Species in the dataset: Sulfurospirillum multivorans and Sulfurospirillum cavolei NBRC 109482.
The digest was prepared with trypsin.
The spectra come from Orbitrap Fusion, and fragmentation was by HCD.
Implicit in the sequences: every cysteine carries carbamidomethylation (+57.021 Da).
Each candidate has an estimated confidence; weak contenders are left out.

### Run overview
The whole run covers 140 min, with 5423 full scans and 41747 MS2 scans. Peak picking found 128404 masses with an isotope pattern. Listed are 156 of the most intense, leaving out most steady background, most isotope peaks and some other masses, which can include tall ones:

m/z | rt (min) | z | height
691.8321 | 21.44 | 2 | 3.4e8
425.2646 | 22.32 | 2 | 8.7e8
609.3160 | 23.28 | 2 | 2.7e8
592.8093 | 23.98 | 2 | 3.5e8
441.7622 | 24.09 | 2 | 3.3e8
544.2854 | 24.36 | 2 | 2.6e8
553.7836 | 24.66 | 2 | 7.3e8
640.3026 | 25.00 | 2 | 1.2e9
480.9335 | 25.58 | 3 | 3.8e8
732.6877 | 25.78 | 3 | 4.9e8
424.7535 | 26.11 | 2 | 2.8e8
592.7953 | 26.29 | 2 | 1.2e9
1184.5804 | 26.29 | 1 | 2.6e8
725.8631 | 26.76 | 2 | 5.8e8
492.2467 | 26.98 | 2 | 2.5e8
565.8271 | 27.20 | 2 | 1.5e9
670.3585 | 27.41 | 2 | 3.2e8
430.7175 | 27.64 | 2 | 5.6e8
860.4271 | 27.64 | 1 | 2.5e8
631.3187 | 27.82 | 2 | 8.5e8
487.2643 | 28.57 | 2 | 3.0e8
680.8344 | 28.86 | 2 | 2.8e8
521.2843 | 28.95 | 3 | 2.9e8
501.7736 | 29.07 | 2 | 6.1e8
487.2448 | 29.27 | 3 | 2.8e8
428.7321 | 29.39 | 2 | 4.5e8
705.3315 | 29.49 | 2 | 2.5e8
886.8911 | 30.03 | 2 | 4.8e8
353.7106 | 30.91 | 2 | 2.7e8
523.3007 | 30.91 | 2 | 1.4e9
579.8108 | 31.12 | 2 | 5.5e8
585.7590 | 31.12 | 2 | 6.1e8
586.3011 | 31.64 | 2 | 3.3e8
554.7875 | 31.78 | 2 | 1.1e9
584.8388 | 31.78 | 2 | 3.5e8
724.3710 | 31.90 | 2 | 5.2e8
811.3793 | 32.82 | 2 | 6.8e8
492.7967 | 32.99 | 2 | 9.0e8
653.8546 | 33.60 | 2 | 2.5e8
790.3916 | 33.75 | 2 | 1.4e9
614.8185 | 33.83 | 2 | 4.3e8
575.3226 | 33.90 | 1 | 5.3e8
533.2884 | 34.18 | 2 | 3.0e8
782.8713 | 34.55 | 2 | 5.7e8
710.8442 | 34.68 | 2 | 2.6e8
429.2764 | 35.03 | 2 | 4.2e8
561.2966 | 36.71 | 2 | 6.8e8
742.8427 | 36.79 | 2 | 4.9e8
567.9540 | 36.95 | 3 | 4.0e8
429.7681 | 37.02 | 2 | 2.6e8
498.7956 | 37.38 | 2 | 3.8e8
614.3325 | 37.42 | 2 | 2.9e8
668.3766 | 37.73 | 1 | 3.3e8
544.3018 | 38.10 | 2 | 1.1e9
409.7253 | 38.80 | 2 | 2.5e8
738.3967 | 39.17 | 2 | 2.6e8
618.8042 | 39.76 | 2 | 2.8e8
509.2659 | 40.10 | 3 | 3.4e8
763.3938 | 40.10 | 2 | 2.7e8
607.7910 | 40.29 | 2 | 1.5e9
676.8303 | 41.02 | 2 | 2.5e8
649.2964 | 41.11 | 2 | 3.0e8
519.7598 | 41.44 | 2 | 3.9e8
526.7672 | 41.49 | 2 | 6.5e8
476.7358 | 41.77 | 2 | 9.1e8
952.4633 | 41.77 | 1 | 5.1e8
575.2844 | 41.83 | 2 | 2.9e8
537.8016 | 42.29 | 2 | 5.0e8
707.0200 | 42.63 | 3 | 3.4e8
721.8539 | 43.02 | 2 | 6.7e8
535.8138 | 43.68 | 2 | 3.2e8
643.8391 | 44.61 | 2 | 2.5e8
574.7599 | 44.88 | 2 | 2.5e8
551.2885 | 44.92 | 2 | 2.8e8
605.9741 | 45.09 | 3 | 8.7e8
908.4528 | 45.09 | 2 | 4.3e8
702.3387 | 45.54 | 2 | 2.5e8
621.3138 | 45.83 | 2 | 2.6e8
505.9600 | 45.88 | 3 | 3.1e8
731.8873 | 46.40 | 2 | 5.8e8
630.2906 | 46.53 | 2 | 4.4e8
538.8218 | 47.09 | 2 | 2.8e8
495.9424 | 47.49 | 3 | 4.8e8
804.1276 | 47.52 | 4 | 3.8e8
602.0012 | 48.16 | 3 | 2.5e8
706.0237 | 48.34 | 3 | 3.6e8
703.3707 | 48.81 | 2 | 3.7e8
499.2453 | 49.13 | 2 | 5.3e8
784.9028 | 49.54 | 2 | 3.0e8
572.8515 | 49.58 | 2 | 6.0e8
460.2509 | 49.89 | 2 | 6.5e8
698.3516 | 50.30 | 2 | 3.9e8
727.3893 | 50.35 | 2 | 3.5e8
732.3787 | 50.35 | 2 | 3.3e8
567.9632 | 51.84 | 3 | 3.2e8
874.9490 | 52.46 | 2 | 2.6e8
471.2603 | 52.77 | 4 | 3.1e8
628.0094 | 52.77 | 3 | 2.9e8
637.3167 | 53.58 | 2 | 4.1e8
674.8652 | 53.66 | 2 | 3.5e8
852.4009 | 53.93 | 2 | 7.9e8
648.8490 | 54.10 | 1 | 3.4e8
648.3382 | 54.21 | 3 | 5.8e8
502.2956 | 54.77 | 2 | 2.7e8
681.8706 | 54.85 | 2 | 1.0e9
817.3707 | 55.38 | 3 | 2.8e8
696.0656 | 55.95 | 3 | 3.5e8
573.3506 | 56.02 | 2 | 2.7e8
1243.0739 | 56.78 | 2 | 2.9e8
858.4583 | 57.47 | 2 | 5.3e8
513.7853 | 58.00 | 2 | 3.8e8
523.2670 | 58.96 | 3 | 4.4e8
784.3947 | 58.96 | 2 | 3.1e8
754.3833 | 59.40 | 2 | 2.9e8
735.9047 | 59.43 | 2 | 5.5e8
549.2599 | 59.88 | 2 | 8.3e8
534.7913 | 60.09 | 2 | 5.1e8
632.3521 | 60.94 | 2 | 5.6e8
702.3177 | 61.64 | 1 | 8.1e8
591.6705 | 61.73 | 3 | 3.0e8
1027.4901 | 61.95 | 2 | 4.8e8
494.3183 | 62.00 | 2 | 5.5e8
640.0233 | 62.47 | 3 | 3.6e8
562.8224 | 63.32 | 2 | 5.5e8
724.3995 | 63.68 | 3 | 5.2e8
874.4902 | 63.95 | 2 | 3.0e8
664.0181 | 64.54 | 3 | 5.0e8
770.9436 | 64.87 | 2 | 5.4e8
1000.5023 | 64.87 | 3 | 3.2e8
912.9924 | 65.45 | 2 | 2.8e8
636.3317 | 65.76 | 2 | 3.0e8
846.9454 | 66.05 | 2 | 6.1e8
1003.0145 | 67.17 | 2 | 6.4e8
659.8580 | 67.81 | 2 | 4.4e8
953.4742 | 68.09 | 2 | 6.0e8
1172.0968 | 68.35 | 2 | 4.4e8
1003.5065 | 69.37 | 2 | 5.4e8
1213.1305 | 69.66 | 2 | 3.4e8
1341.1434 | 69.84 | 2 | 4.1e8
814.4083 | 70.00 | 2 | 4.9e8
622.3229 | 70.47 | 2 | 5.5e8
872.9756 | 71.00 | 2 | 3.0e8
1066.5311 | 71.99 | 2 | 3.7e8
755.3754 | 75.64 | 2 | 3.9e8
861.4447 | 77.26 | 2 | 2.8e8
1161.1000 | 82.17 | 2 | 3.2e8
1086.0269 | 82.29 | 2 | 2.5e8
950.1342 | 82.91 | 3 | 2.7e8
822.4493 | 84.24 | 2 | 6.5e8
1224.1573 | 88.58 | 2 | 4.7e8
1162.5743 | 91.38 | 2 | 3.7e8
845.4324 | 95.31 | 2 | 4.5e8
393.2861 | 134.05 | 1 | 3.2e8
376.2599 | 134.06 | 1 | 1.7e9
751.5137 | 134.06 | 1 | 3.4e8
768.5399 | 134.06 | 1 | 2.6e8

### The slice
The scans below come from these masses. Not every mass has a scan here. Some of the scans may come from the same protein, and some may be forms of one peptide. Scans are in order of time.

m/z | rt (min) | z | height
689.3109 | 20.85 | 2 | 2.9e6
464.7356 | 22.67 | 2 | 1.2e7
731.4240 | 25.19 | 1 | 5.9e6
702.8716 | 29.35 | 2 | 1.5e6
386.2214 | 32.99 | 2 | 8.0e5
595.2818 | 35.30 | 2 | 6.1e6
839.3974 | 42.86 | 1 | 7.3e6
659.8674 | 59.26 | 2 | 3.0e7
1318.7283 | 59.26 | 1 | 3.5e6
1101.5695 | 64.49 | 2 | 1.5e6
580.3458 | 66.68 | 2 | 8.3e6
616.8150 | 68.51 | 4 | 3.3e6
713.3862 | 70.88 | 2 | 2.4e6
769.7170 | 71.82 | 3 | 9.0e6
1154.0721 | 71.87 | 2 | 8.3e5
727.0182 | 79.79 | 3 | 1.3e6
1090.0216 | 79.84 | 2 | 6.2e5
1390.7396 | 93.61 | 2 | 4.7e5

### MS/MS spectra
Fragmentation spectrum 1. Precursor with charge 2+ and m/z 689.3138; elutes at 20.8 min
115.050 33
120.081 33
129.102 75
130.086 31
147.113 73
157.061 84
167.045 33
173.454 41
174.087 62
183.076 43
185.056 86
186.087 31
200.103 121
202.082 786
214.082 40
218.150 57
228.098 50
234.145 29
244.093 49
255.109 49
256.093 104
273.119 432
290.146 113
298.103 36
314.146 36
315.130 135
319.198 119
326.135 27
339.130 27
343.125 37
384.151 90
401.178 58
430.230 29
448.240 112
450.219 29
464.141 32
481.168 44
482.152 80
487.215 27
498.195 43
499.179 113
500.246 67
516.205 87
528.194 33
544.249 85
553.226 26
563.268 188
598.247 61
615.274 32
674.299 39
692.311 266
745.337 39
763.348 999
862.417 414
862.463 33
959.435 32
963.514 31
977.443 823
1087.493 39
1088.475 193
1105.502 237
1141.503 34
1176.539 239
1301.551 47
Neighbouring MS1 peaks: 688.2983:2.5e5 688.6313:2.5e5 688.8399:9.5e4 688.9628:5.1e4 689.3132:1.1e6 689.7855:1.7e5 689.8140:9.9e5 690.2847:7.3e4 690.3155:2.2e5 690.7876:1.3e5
Marked peaks:
129.102  y1-18
130.086  y1-17
147.113  y1
174.087  a2
185.056  b2-17
186.087  internal NA
200.103  internal AQ
202.082  b2
218.150  y2
244.093  internal QD
255.109  b3-18
256.093  b3-17
273.119  b3
314.146  internal NAQ
315.130  internal AQD
319.198  y3
384.151  b4-17
401.178  b4
430.230  y4-18
448.240  y4
498.195  b5-18
499.179  b5-17
516.205  b5
544.249  y10-18(2+)
563.268  y5
598.247  b6-17
615.274  b6
674.299  y6-18
692.311  y6
745.337  y7-18
763.348  y7
862.417  y8
959.435  y9-18
977.443  y9
1087.493  y10-18
1088.475  y10-17
1105.502  y10
1176.539  y11
Potential peptides:
1. SNAQDVAEDETAK (confidence 99%)
Protein: Cell division peptidoglycan synthetase FtsI (SMUL_0875, A0AA86AM45)

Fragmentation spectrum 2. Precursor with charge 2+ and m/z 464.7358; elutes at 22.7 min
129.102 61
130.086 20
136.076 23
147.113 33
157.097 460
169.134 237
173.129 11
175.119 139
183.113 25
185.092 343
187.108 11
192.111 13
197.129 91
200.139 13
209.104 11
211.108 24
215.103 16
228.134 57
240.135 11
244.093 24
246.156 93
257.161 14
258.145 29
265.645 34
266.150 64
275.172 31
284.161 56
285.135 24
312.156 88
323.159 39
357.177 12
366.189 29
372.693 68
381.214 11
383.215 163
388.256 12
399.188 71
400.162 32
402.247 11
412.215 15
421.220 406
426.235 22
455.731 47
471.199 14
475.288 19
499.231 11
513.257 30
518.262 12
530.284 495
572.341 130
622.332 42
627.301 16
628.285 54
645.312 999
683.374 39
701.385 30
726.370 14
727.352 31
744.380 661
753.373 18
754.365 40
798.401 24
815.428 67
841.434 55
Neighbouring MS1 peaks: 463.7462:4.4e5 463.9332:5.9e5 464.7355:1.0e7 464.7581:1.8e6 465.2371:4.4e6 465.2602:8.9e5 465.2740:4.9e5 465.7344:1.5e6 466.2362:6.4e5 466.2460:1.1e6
Marked peaks:
157.097  a2
169.134  internal PV-28
175.119  y1
185.092  b2
187.108  internal VD-28
197.129  internal PV
209.104  internal HA
215.103  internal VD
246.156  y2
265.645  y4(2+)
266.150  b3-18
284.161  b3
285.135  internal FH
312.156  internal PVD
323.159  y5(2+)
366.189  y3-17
372.693  y6(2+)
383.215  y3
399.188  b4
400.162  internal DFH
412.215  y7-18(2+)
421.220  y7(2+)
455.731  p-18(2+)
471.199  internal DFHA
499.231  internal VDFH
513.257  y4-17
530.284  y4
627.301  y5-18
628.285  y5-17
645.312  y5
726.370  y6-18
727.352  y6-17
744.380  y6
841.434  y7
Potential peptides:
1. SPVDFHAR (confidence 99%)
Protein: Flagellar motor rotation protein MotA (motA, A0AA86DY02)
Further peaks fit a co-eluting peptide: INEPSIQK/2 at m/z 464.76, with y1 147.113, b2 228.134, y2 275.172, b3 357.177, y3 388.256, y4 475.288, y5 572.341, y6 701.385, y7 815.428

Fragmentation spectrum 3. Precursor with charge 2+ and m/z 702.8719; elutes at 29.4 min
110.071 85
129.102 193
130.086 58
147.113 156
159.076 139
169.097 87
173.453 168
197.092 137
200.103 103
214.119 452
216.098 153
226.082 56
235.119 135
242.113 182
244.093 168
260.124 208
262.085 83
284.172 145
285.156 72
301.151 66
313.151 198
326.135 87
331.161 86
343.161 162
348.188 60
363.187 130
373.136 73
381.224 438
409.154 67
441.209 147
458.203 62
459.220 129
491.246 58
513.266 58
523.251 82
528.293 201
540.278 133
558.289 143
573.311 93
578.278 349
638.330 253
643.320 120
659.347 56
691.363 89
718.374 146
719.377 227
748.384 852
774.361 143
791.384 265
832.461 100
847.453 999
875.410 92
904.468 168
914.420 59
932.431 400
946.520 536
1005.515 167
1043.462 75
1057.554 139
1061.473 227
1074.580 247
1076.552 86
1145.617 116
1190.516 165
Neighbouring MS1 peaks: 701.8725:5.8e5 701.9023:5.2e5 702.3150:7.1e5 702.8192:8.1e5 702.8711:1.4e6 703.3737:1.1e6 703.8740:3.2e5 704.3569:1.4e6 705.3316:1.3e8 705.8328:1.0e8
Marked peaks:
129.102  y1-18
130.086  y1-17
147.113  y1
159.076  b2
200.103  internal AQ
216.098  internal SQ
242.113  b3-18
260.124  b3
301.151  internal TAQ
313.151  b4-18
331.161  b4
363.187  y3
441.209  b5-18
459.220  b5
491.246  y4
540.278  b6-18
558.289  b6
573.311  y11(2+)
578.278  y5
691.363  y6
748.384  y7
847.453  y8
946.520  y9
1057.554  y10-17
1074.580  y10
1145.617  y11
Potential peptides:
1. TGTAQVVGISQTDK (confidence 99%)
Protein: Cell division peptidoglycan synthetase FtsI (SMUL_0875, A0AA86AM45)
Further peaks fit a co-eluting peptide: VNEEGTMDFPHK/2 at m/z 702.32, with b2 214.119, y2 284.172, b3 343.161, y3 381.224, y4 528.293, y5 643.320, y6 774.361, y7 875.410, y8 932.431, y9 1061.473, y10 1190.516

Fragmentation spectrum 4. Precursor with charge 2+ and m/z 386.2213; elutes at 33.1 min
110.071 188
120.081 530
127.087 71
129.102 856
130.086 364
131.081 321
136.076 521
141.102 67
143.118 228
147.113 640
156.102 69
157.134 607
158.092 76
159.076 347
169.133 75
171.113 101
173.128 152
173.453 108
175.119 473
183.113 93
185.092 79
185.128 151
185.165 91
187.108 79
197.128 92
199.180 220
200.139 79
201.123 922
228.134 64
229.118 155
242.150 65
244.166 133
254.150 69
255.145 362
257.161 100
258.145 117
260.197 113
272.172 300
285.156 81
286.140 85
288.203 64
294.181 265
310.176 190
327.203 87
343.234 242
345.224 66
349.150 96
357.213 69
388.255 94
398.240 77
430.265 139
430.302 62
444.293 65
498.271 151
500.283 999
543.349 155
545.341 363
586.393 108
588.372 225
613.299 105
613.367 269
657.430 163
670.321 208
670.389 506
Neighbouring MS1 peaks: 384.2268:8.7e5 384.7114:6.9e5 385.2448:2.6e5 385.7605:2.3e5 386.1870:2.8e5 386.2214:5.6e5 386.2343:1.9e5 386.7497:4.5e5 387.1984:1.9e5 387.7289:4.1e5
Marked peaks:
131.081  a2
158.092  y1-17
159.076  b2
175.119  y1
244.166  a3
254.150  b3-18
255.145  y2-17
272.172  y2
286.140  internal GID
500.283  y4
613.367  y5
670.389  y6
Potential peptides:
1. TGIDLPR (confidence 99%)
Protein: Cell division peptidoglycan synthetase FtsI (SMUL_0875, A0AA86AM45)

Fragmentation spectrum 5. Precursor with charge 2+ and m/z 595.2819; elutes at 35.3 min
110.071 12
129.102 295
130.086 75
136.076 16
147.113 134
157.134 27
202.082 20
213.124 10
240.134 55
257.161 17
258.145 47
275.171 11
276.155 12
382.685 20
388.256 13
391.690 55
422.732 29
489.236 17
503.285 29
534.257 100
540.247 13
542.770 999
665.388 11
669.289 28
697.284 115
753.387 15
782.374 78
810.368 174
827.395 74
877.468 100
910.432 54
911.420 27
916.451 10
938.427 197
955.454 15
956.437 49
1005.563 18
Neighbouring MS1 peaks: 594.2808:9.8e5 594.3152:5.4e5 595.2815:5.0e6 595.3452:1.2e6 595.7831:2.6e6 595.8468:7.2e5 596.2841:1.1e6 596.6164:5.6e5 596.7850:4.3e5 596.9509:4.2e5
Marked peaks: no assignments
Potential peptides: no confident match

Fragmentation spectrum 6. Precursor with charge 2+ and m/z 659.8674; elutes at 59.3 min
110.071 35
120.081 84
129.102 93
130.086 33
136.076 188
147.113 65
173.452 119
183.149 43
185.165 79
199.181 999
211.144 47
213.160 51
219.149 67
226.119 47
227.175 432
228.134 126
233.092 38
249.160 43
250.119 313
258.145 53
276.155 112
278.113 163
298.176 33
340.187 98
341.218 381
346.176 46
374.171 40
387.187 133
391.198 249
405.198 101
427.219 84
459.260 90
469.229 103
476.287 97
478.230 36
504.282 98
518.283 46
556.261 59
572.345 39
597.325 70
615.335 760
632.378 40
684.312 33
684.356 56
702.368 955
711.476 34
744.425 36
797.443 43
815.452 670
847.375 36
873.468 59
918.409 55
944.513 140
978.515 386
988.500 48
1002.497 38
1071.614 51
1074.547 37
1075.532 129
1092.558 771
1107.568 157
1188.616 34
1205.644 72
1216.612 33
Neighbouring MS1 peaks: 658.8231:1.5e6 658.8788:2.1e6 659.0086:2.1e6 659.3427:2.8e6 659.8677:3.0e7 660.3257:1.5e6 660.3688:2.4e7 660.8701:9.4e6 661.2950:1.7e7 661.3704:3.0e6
Marked peaks:
129.102  y1-18
130.086  y1-17
136.076  immonium Y
147.113  y1
183.149  internal PL-28
199.181  a2
211.144  internal PL
227.175  b2
228.134  internal LN
250.119  internal NY-28
258.145  y2-18
276.155  y2
278.113  internal NY
298.176  internal LSP
340.187  internal PLE
341.218  b3
387.187  y3-18
391.198  internal LNY
405.198  y3
427.219  internal SPLE
469.229  internal PLEE
476.287  a4
478.230  internal NYLS
504.282  b4
518.283  y4
597.325  y5-18
615.335  y5
684.356  y6-18
702.368  y6
797.443  y7-18
815.452  y7
978.515  y8
1074.547  y9-18
1075.532  y9-17
1092.558  y9
1188.616  y10-17
1205.644  y10
Potential peptides:
1. LLNYLSPLEEK (confidence 99%)
Protein: Flagellar motor rotation protein MotA (motA, A0AA86DY02)

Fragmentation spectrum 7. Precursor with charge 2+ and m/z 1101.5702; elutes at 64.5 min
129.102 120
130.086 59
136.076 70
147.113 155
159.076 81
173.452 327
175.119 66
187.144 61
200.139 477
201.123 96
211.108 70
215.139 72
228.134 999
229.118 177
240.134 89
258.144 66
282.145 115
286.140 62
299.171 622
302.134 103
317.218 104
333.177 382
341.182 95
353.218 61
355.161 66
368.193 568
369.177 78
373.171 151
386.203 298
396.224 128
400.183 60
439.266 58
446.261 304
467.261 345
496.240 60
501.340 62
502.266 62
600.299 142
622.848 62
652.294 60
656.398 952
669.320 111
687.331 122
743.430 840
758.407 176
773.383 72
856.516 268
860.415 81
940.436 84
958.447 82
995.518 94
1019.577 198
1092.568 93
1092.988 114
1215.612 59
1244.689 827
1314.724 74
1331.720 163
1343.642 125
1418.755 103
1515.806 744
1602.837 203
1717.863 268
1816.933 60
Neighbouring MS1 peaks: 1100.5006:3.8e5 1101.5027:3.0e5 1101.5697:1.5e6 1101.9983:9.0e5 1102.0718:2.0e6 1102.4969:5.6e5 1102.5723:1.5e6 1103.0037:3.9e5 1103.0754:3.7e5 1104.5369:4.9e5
Marked peaks:
129.102  y1-18
130.086  y1-17
136.076  immonium Y
147.113  y1
159.076  internal AS
200.139  a2
201.123  internal LS
211.108  b2-17
228.134  b2
258.144  y2-18
282.145  b3-17
299.171  b3
302.134  internal SVD
333.177  y3
368.193  b4-18
369.177  b4-17
373.171  internal ASVD
386.203  b4
400.183  internal SSPQ
446.261  y4
467.261  b5-18
502.266  internal PQYL
600.299  b6
622.848  y11(2+)
656.398  y6
669.320  b7-18
687.331  b7
743.430  y7
758.407  y14(2+)
856.516  y8
940.436  b10-18
958.447  b10
1019.577  y9
1092.568  p-18(2+)
1244.689  y11
1331.720  y12
1418.755  y13
1515.806  y14
1602.837  y15
1717.863  y16
1816.933  y17
Potential peptides:
1. NLASVDSPSSPQYLSPILGEK (confidence 99%)
Protein: NiFe hydrogenase accessory protein HydE (hydE, A0AA86ANH7)

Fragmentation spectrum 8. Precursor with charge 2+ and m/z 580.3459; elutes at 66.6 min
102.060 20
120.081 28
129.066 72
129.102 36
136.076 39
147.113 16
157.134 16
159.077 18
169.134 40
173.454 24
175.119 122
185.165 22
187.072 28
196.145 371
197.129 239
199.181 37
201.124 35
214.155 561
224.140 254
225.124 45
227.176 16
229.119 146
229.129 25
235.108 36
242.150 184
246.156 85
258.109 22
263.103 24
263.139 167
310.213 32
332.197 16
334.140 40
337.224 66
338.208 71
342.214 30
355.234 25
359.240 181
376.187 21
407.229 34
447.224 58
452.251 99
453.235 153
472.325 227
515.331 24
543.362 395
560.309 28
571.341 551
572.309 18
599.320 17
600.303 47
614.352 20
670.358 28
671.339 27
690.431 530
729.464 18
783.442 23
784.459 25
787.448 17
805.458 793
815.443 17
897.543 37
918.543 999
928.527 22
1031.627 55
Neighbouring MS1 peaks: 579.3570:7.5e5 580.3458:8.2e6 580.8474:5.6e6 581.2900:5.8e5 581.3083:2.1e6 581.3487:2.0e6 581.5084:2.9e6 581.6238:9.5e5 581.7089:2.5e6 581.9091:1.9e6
Marked peaks:
120.081  immonium F
175.119  y1
199.181  internal II-28
201.124  internal ID-28
214.155  a2
224.140  b2-18
225.124  b2-17
227.176  internal II
229.119  internal ID
229.129  y2-17
235.108  internal DF-28
242.150  b2
246.156  y2
263.103  internal DF
332.197  internal FAI
334.140  internal DFA
337.224  b3-18
338.208  b3-17
342.214  y3-17
355.234  b3
359.240  y3
376.187  internal IDF
447.224  internal IDFA
452.251  b4-18
453.235  b4-17
472.325  y4
543.362  y5
571.341  p-18(2+)
599.320  b5-18
600.303  b5-17
670.358  b6-18
671.339  b6-17
690.431  y6
783.442  b7-18
787.448  y7-18
805.458  y7
918.543  y8
1031.627  y9
Potential peptides:
1. QIIDFAIIAR (confidence 99%)
Protein: Flagellar motor rotation protein MotA (motA, A0AA86DY02)

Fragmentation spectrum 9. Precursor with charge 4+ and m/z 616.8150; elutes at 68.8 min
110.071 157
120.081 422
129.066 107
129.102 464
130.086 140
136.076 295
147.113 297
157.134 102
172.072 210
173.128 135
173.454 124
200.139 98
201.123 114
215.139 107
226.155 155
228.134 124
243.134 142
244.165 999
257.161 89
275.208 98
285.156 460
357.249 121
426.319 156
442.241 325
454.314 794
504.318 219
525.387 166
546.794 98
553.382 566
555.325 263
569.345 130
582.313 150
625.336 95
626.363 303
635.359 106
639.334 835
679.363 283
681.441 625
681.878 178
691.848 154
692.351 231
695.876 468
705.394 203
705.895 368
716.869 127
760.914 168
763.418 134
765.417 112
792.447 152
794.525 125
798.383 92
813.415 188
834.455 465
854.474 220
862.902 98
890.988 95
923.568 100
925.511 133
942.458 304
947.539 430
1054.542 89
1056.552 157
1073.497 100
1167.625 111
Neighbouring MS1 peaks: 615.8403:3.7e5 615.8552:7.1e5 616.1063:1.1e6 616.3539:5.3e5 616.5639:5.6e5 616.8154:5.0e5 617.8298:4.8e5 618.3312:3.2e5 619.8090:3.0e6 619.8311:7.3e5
Marked peaks:
110.071  immonium H
120.081  immonium F
129.102  y1-18
130.086  y1-17
147.113  y1
275.208  y2
442.241  b4
546.794  b10(2+)
555.325  b5
569.345  y4
582.313  b11(2+)
626.363  b6
639.334  b12(2+)
695.876  b13(2+)
798.383  y13(2+)
813.415  y6
862.902  y14(2+)
942.458  y7
1073.497  y8
Potential peptides:
1. RDGILALESHANIMEDEFFKK via the M+1 peak (confidence 99%)
Protein: Flagellar motor rotation protein MotA (motA, A0AA86DY02)

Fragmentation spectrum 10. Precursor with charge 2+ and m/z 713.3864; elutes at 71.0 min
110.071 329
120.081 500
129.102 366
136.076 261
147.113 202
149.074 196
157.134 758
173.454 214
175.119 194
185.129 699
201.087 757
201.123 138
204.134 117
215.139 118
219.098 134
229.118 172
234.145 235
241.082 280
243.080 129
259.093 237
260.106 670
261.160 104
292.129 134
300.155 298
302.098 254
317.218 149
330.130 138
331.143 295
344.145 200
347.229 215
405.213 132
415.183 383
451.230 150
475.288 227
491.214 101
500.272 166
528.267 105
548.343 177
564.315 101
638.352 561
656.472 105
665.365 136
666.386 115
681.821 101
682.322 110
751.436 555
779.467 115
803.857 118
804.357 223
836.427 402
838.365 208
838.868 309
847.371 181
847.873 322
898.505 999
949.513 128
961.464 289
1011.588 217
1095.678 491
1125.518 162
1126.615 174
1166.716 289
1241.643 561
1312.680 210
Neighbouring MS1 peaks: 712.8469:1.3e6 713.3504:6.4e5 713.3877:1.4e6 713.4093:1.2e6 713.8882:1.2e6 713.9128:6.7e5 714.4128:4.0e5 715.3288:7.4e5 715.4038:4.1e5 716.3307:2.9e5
Marked peaks:
120.081  immonium F
129.102  y1-18
136.076  immonium Y
147.113  y1
157.134  a2
185.129  b2
201.123  internal LS
229.118  internal DL
234.145  y2
261.160  internal LF
292.129  internal YQ
300.155  b3
302.098  internal ADD
344.145  internal DDL
347.229  y3
405.213  internal LYQ
415.183  b4
475.288  y4
491.214  internal DDLF
500.272  a5
528.267  b5
638.352  y5
751.436  y6
898.505  y7
1011.588  y8
1126.615  y9
1241.643  y10
1312.680  y11
Potential peptides:
1. LADDLFLYQLSK (confidence 99%)
Protein: NiFe hydrogenase accessory protein HydE (hydE, A0AA86ANH7)
Further peaks fit a co-eluting peptide: MQAPNEVLLILGK/2 at m/z 713.41, with y2 204.134, b2 260.106, y3 317.218, b3 331.143, y6 656.472, y10 1095.678, y11 1166.716

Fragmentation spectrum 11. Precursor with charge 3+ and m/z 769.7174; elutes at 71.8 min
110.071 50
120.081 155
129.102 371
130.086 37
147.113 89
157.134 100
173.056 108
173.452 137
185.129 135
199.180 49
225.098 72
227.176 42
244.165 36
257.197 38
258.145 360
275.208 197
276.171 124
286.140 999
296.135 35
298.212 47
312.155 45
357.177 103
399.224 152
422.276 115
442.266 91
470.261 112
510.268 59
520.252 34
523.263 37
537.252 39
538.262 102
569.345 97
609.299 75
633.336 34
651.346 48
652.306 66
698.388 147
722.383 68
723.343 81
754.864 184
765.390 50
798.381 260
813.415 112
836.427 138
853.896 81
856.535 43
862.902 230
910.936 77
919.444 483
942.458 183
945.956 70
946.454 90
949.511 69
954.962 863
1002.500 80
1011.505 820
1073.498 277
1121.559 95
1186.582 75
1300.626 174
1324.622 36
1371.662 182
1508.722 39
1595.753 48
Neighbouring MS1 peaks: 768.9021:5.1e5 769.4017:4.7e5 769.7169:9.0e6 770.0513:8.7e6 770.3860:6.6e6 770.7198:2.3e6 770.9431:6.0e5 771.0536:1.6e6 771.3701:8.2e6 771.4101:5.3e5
Marked peaks:
110.071  immonium H
120.081  immonium F
129.102  y1-18
130.086  y1-17
147.113  y1
157.134  internal LA-28
173.056  b2
185.129  internal LA
199.180  internal IL-28
225.098  internal SH
227.176  internal IL
257.197  y2-18
258.145  a3
275.208  y2
276.171  internal FK
286.140  b3
296.135  internal SHA
298.212  internal ILA
399.224  b4
422.276  y3
442.266  a5
470.261  b5
537.252  y8(2+)
569.345  y4
698.388  y5
754.864  y12(2+)
798.381  y13(2+)
813.415  y6
853.896  y14-18(2+)
862.902  y14(2+)
910.936  y15-17(2+)
919.444  y15(2+)
942.458  y7
945.956  y16-18(2+)
946.454  y16-17(2+)
954.962  y16(2+)
1002.500  y17-18(2+)
1011.505  y17(2+)
1073.498  y8
1121.559  b11
1186.582  y9
1300.626  y10
1371.662  y11
1508.722  y12
1595.753  y13
Potential peptides:
1. DGILALESHANIMEDEFFKK (confidence 99%)
Protein: Flagellar motor rotation protein MotA (motA, A0AA86DY02)

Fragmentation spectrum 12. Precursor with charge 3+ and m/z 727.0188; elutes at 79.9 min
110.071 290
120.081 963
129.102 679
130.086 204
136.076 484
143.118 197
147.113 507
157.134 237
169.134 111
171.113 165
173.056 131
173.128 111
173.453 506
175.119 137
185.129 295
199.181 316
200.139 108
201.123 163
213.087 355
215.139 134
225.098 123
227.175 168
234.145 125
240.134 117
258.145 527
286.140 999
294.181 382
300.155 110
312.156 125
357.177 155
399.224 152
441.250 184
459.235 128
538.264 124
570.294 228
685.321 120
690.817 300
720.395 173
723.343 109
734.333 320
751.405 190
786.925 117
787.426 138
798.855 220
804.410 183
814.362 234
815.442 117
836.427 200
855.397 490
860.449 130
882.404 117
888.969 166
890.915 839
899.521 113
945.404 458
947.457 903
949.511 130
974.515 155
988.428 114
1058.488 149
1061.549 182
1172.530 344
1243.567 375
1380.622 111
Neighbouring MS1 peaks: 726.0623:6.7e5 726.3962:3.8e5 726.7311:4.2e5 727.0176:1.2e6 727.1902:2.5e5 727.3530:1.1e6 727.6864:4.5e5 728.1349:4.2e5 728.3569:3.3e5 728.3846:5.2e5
Compared with scan 11, the neutral mass is about 128.10 Da lighter. Shared peaks include scan 11's b2, b3, b4 and y1. Moved by the same mass: that scan's y3 to 294.181 (y2 here), y4 to 441.250 (y3 here), y5 to 570.294 (y4 here), y6 to 685.321 (y5 here), y7 to 814.362 (y6 here).
Marked peaks:
110.071  immonium H
120.081  immonium F
129.102  y1-18
130.086  y1-17
143.118  internal GI-28
147.113  y1
157.134  internal LA-28
171.113  internal GI
173.056  b2
185.129  internal LA
199.181  internal IL-28
225.098  internal SH
227.175  internal IL
258.145  a3
286.140  b3
294.181  y2
399.224  b4
441.250  y3
570.294  y4
685.321  y5
690.817  y11(2+)
734.333  y12(2+)
798.855  y13(2+)
814.362  y6
855.397  y14(2+)
882.404  y15-17(2+)
890.915  y15(2+)
945.404  y7
947.457  y16(2+)
1058.488  y8
1172.530  y9
1243.567  y10
1380.622  y11
Potential peptides:
1. DGILALESHANIMEDEFFK (confidence 99%)
Protein: Flagellar motor rotation protein MotA (motA, A0AA86DY02)

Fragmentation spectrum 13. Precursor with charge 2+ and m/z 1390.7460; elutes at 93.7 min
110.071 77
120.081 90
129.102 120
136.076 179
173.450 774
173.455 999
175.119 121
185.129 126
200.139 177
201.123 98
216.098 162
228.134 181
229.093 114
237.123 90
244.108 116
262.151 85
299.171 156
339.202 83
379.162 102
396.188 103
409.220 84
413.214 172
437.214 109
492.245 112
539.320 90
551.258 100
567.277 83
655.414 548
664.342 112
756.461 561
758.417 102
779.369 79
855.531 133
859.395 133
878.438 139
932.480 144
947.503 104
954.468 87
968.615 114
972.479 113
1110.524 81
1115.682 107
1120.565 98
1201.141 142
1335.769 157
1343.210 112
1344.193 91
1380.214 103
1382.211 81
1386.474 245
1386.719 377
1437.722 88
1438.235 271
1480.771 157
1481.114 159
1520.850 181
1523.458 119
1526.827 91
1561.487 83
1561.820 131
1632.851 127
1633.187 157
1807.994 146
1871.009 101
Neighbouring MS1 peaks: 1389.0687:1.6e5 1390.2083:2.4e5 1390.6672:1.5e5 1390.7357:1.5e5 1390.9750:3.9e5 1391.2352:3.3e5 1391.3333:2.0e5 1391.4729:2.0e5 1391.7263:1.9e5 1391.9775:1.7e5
Marked peaks:
120.081  immonium F
129.102  y1-18
136.076  immonium Y
200.139  y2-18
201.123  y2-17
244.108  b2
299.171  internal IGQ
339.202  internal PLQ
655.414  y6
756.461  y7
855.531  y8
859.395  b8
954.468  b9-18
968.615  y9
972.479  b9
1115.682  y10
1335.769  y12
1520.850  y14
1807.994  y17
Potential peptides:
1. GWSQGETLISSIGQGYFLVTPLQVAK via the M+1 peak (confidence 90%)
Protein: Cell division peptidoglycan synthetase FtsI (SMUL_0875, A0AA86AM45)

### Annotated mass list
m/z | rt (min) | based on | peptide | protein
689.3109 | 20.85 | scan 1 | SNAQDVAEDETAK | Cell division peptidoglycan synthetase FtsI (A0AA86AM45)
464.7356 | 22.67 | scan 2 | SPVDFHAR | motA
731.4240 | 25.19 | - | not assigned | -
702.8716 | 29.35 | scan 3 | TGTAQVVGISQTDK | Cell division peptidoglycan synthetase FtsI (A0AA86AM45)
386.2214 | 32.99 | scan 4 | TGIDLPR | Cell division peptidoglycan synthetase FtsI (A0AA86AM45)
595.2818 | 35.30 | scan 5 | not assigned | -
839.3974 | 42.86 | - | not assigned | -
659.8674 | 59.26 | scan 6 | LLNYLSPLEEK | motA
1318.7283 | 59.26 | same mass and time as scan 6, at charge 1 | LLNYLSPLEEK | motA
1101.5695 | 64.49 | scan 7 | NLASVDSPSSPQYLSPILGEK | hydE
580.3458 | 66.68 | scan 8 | QIIDFAIIAR | motA
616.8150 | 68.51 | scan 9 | RDGILALESHANIMEDEFFKK via the M+1 peak | motA
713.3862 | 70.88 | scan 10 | LADDLFLYQLSK | hydE
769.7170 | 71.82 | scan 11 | DGILALESHANIMEDEFFKK | motA
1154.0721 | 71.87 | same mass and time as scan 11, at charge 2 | DGILALESHANIMEDEFFKK | motA
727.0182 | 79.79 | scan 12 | DGILALESHANIMEDEFFK | motA
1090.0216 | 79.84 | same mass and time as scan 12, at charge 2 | DGILALESHANIMEDEFFK | motA
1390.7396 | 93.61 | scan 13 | GWSQGETLISSIGQGYFLVTPLQVAK via the M+1 peak | Cell division peptidoglycan synthetase FtsI (A0AA86AM45)

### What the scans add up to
- Scans 1, 3, 4 and 13: 4 peptides of Cell division peptidoglycan synthetase FtsI (SMUL_0875, A0AA86AM45). These scans cover residues 170-182, 396-402, 421-446 and 521-534 of its 599 residues.
- Scans 2, 6, 8, 9, 11 and 12: 6 peptides of Flagellar motor rotation protein MotA (motA, A0AA86DY02). These scans cover residues 70-77, 80-110 and 241-251 of its 258 residues.
- Scans 7 and 10: 2 peptides of NiFe hydrogenase accessory protein HydE (hydE, A0AA86ANH7). These scans cover residues 99-119 and 236-247 of its 551 residues.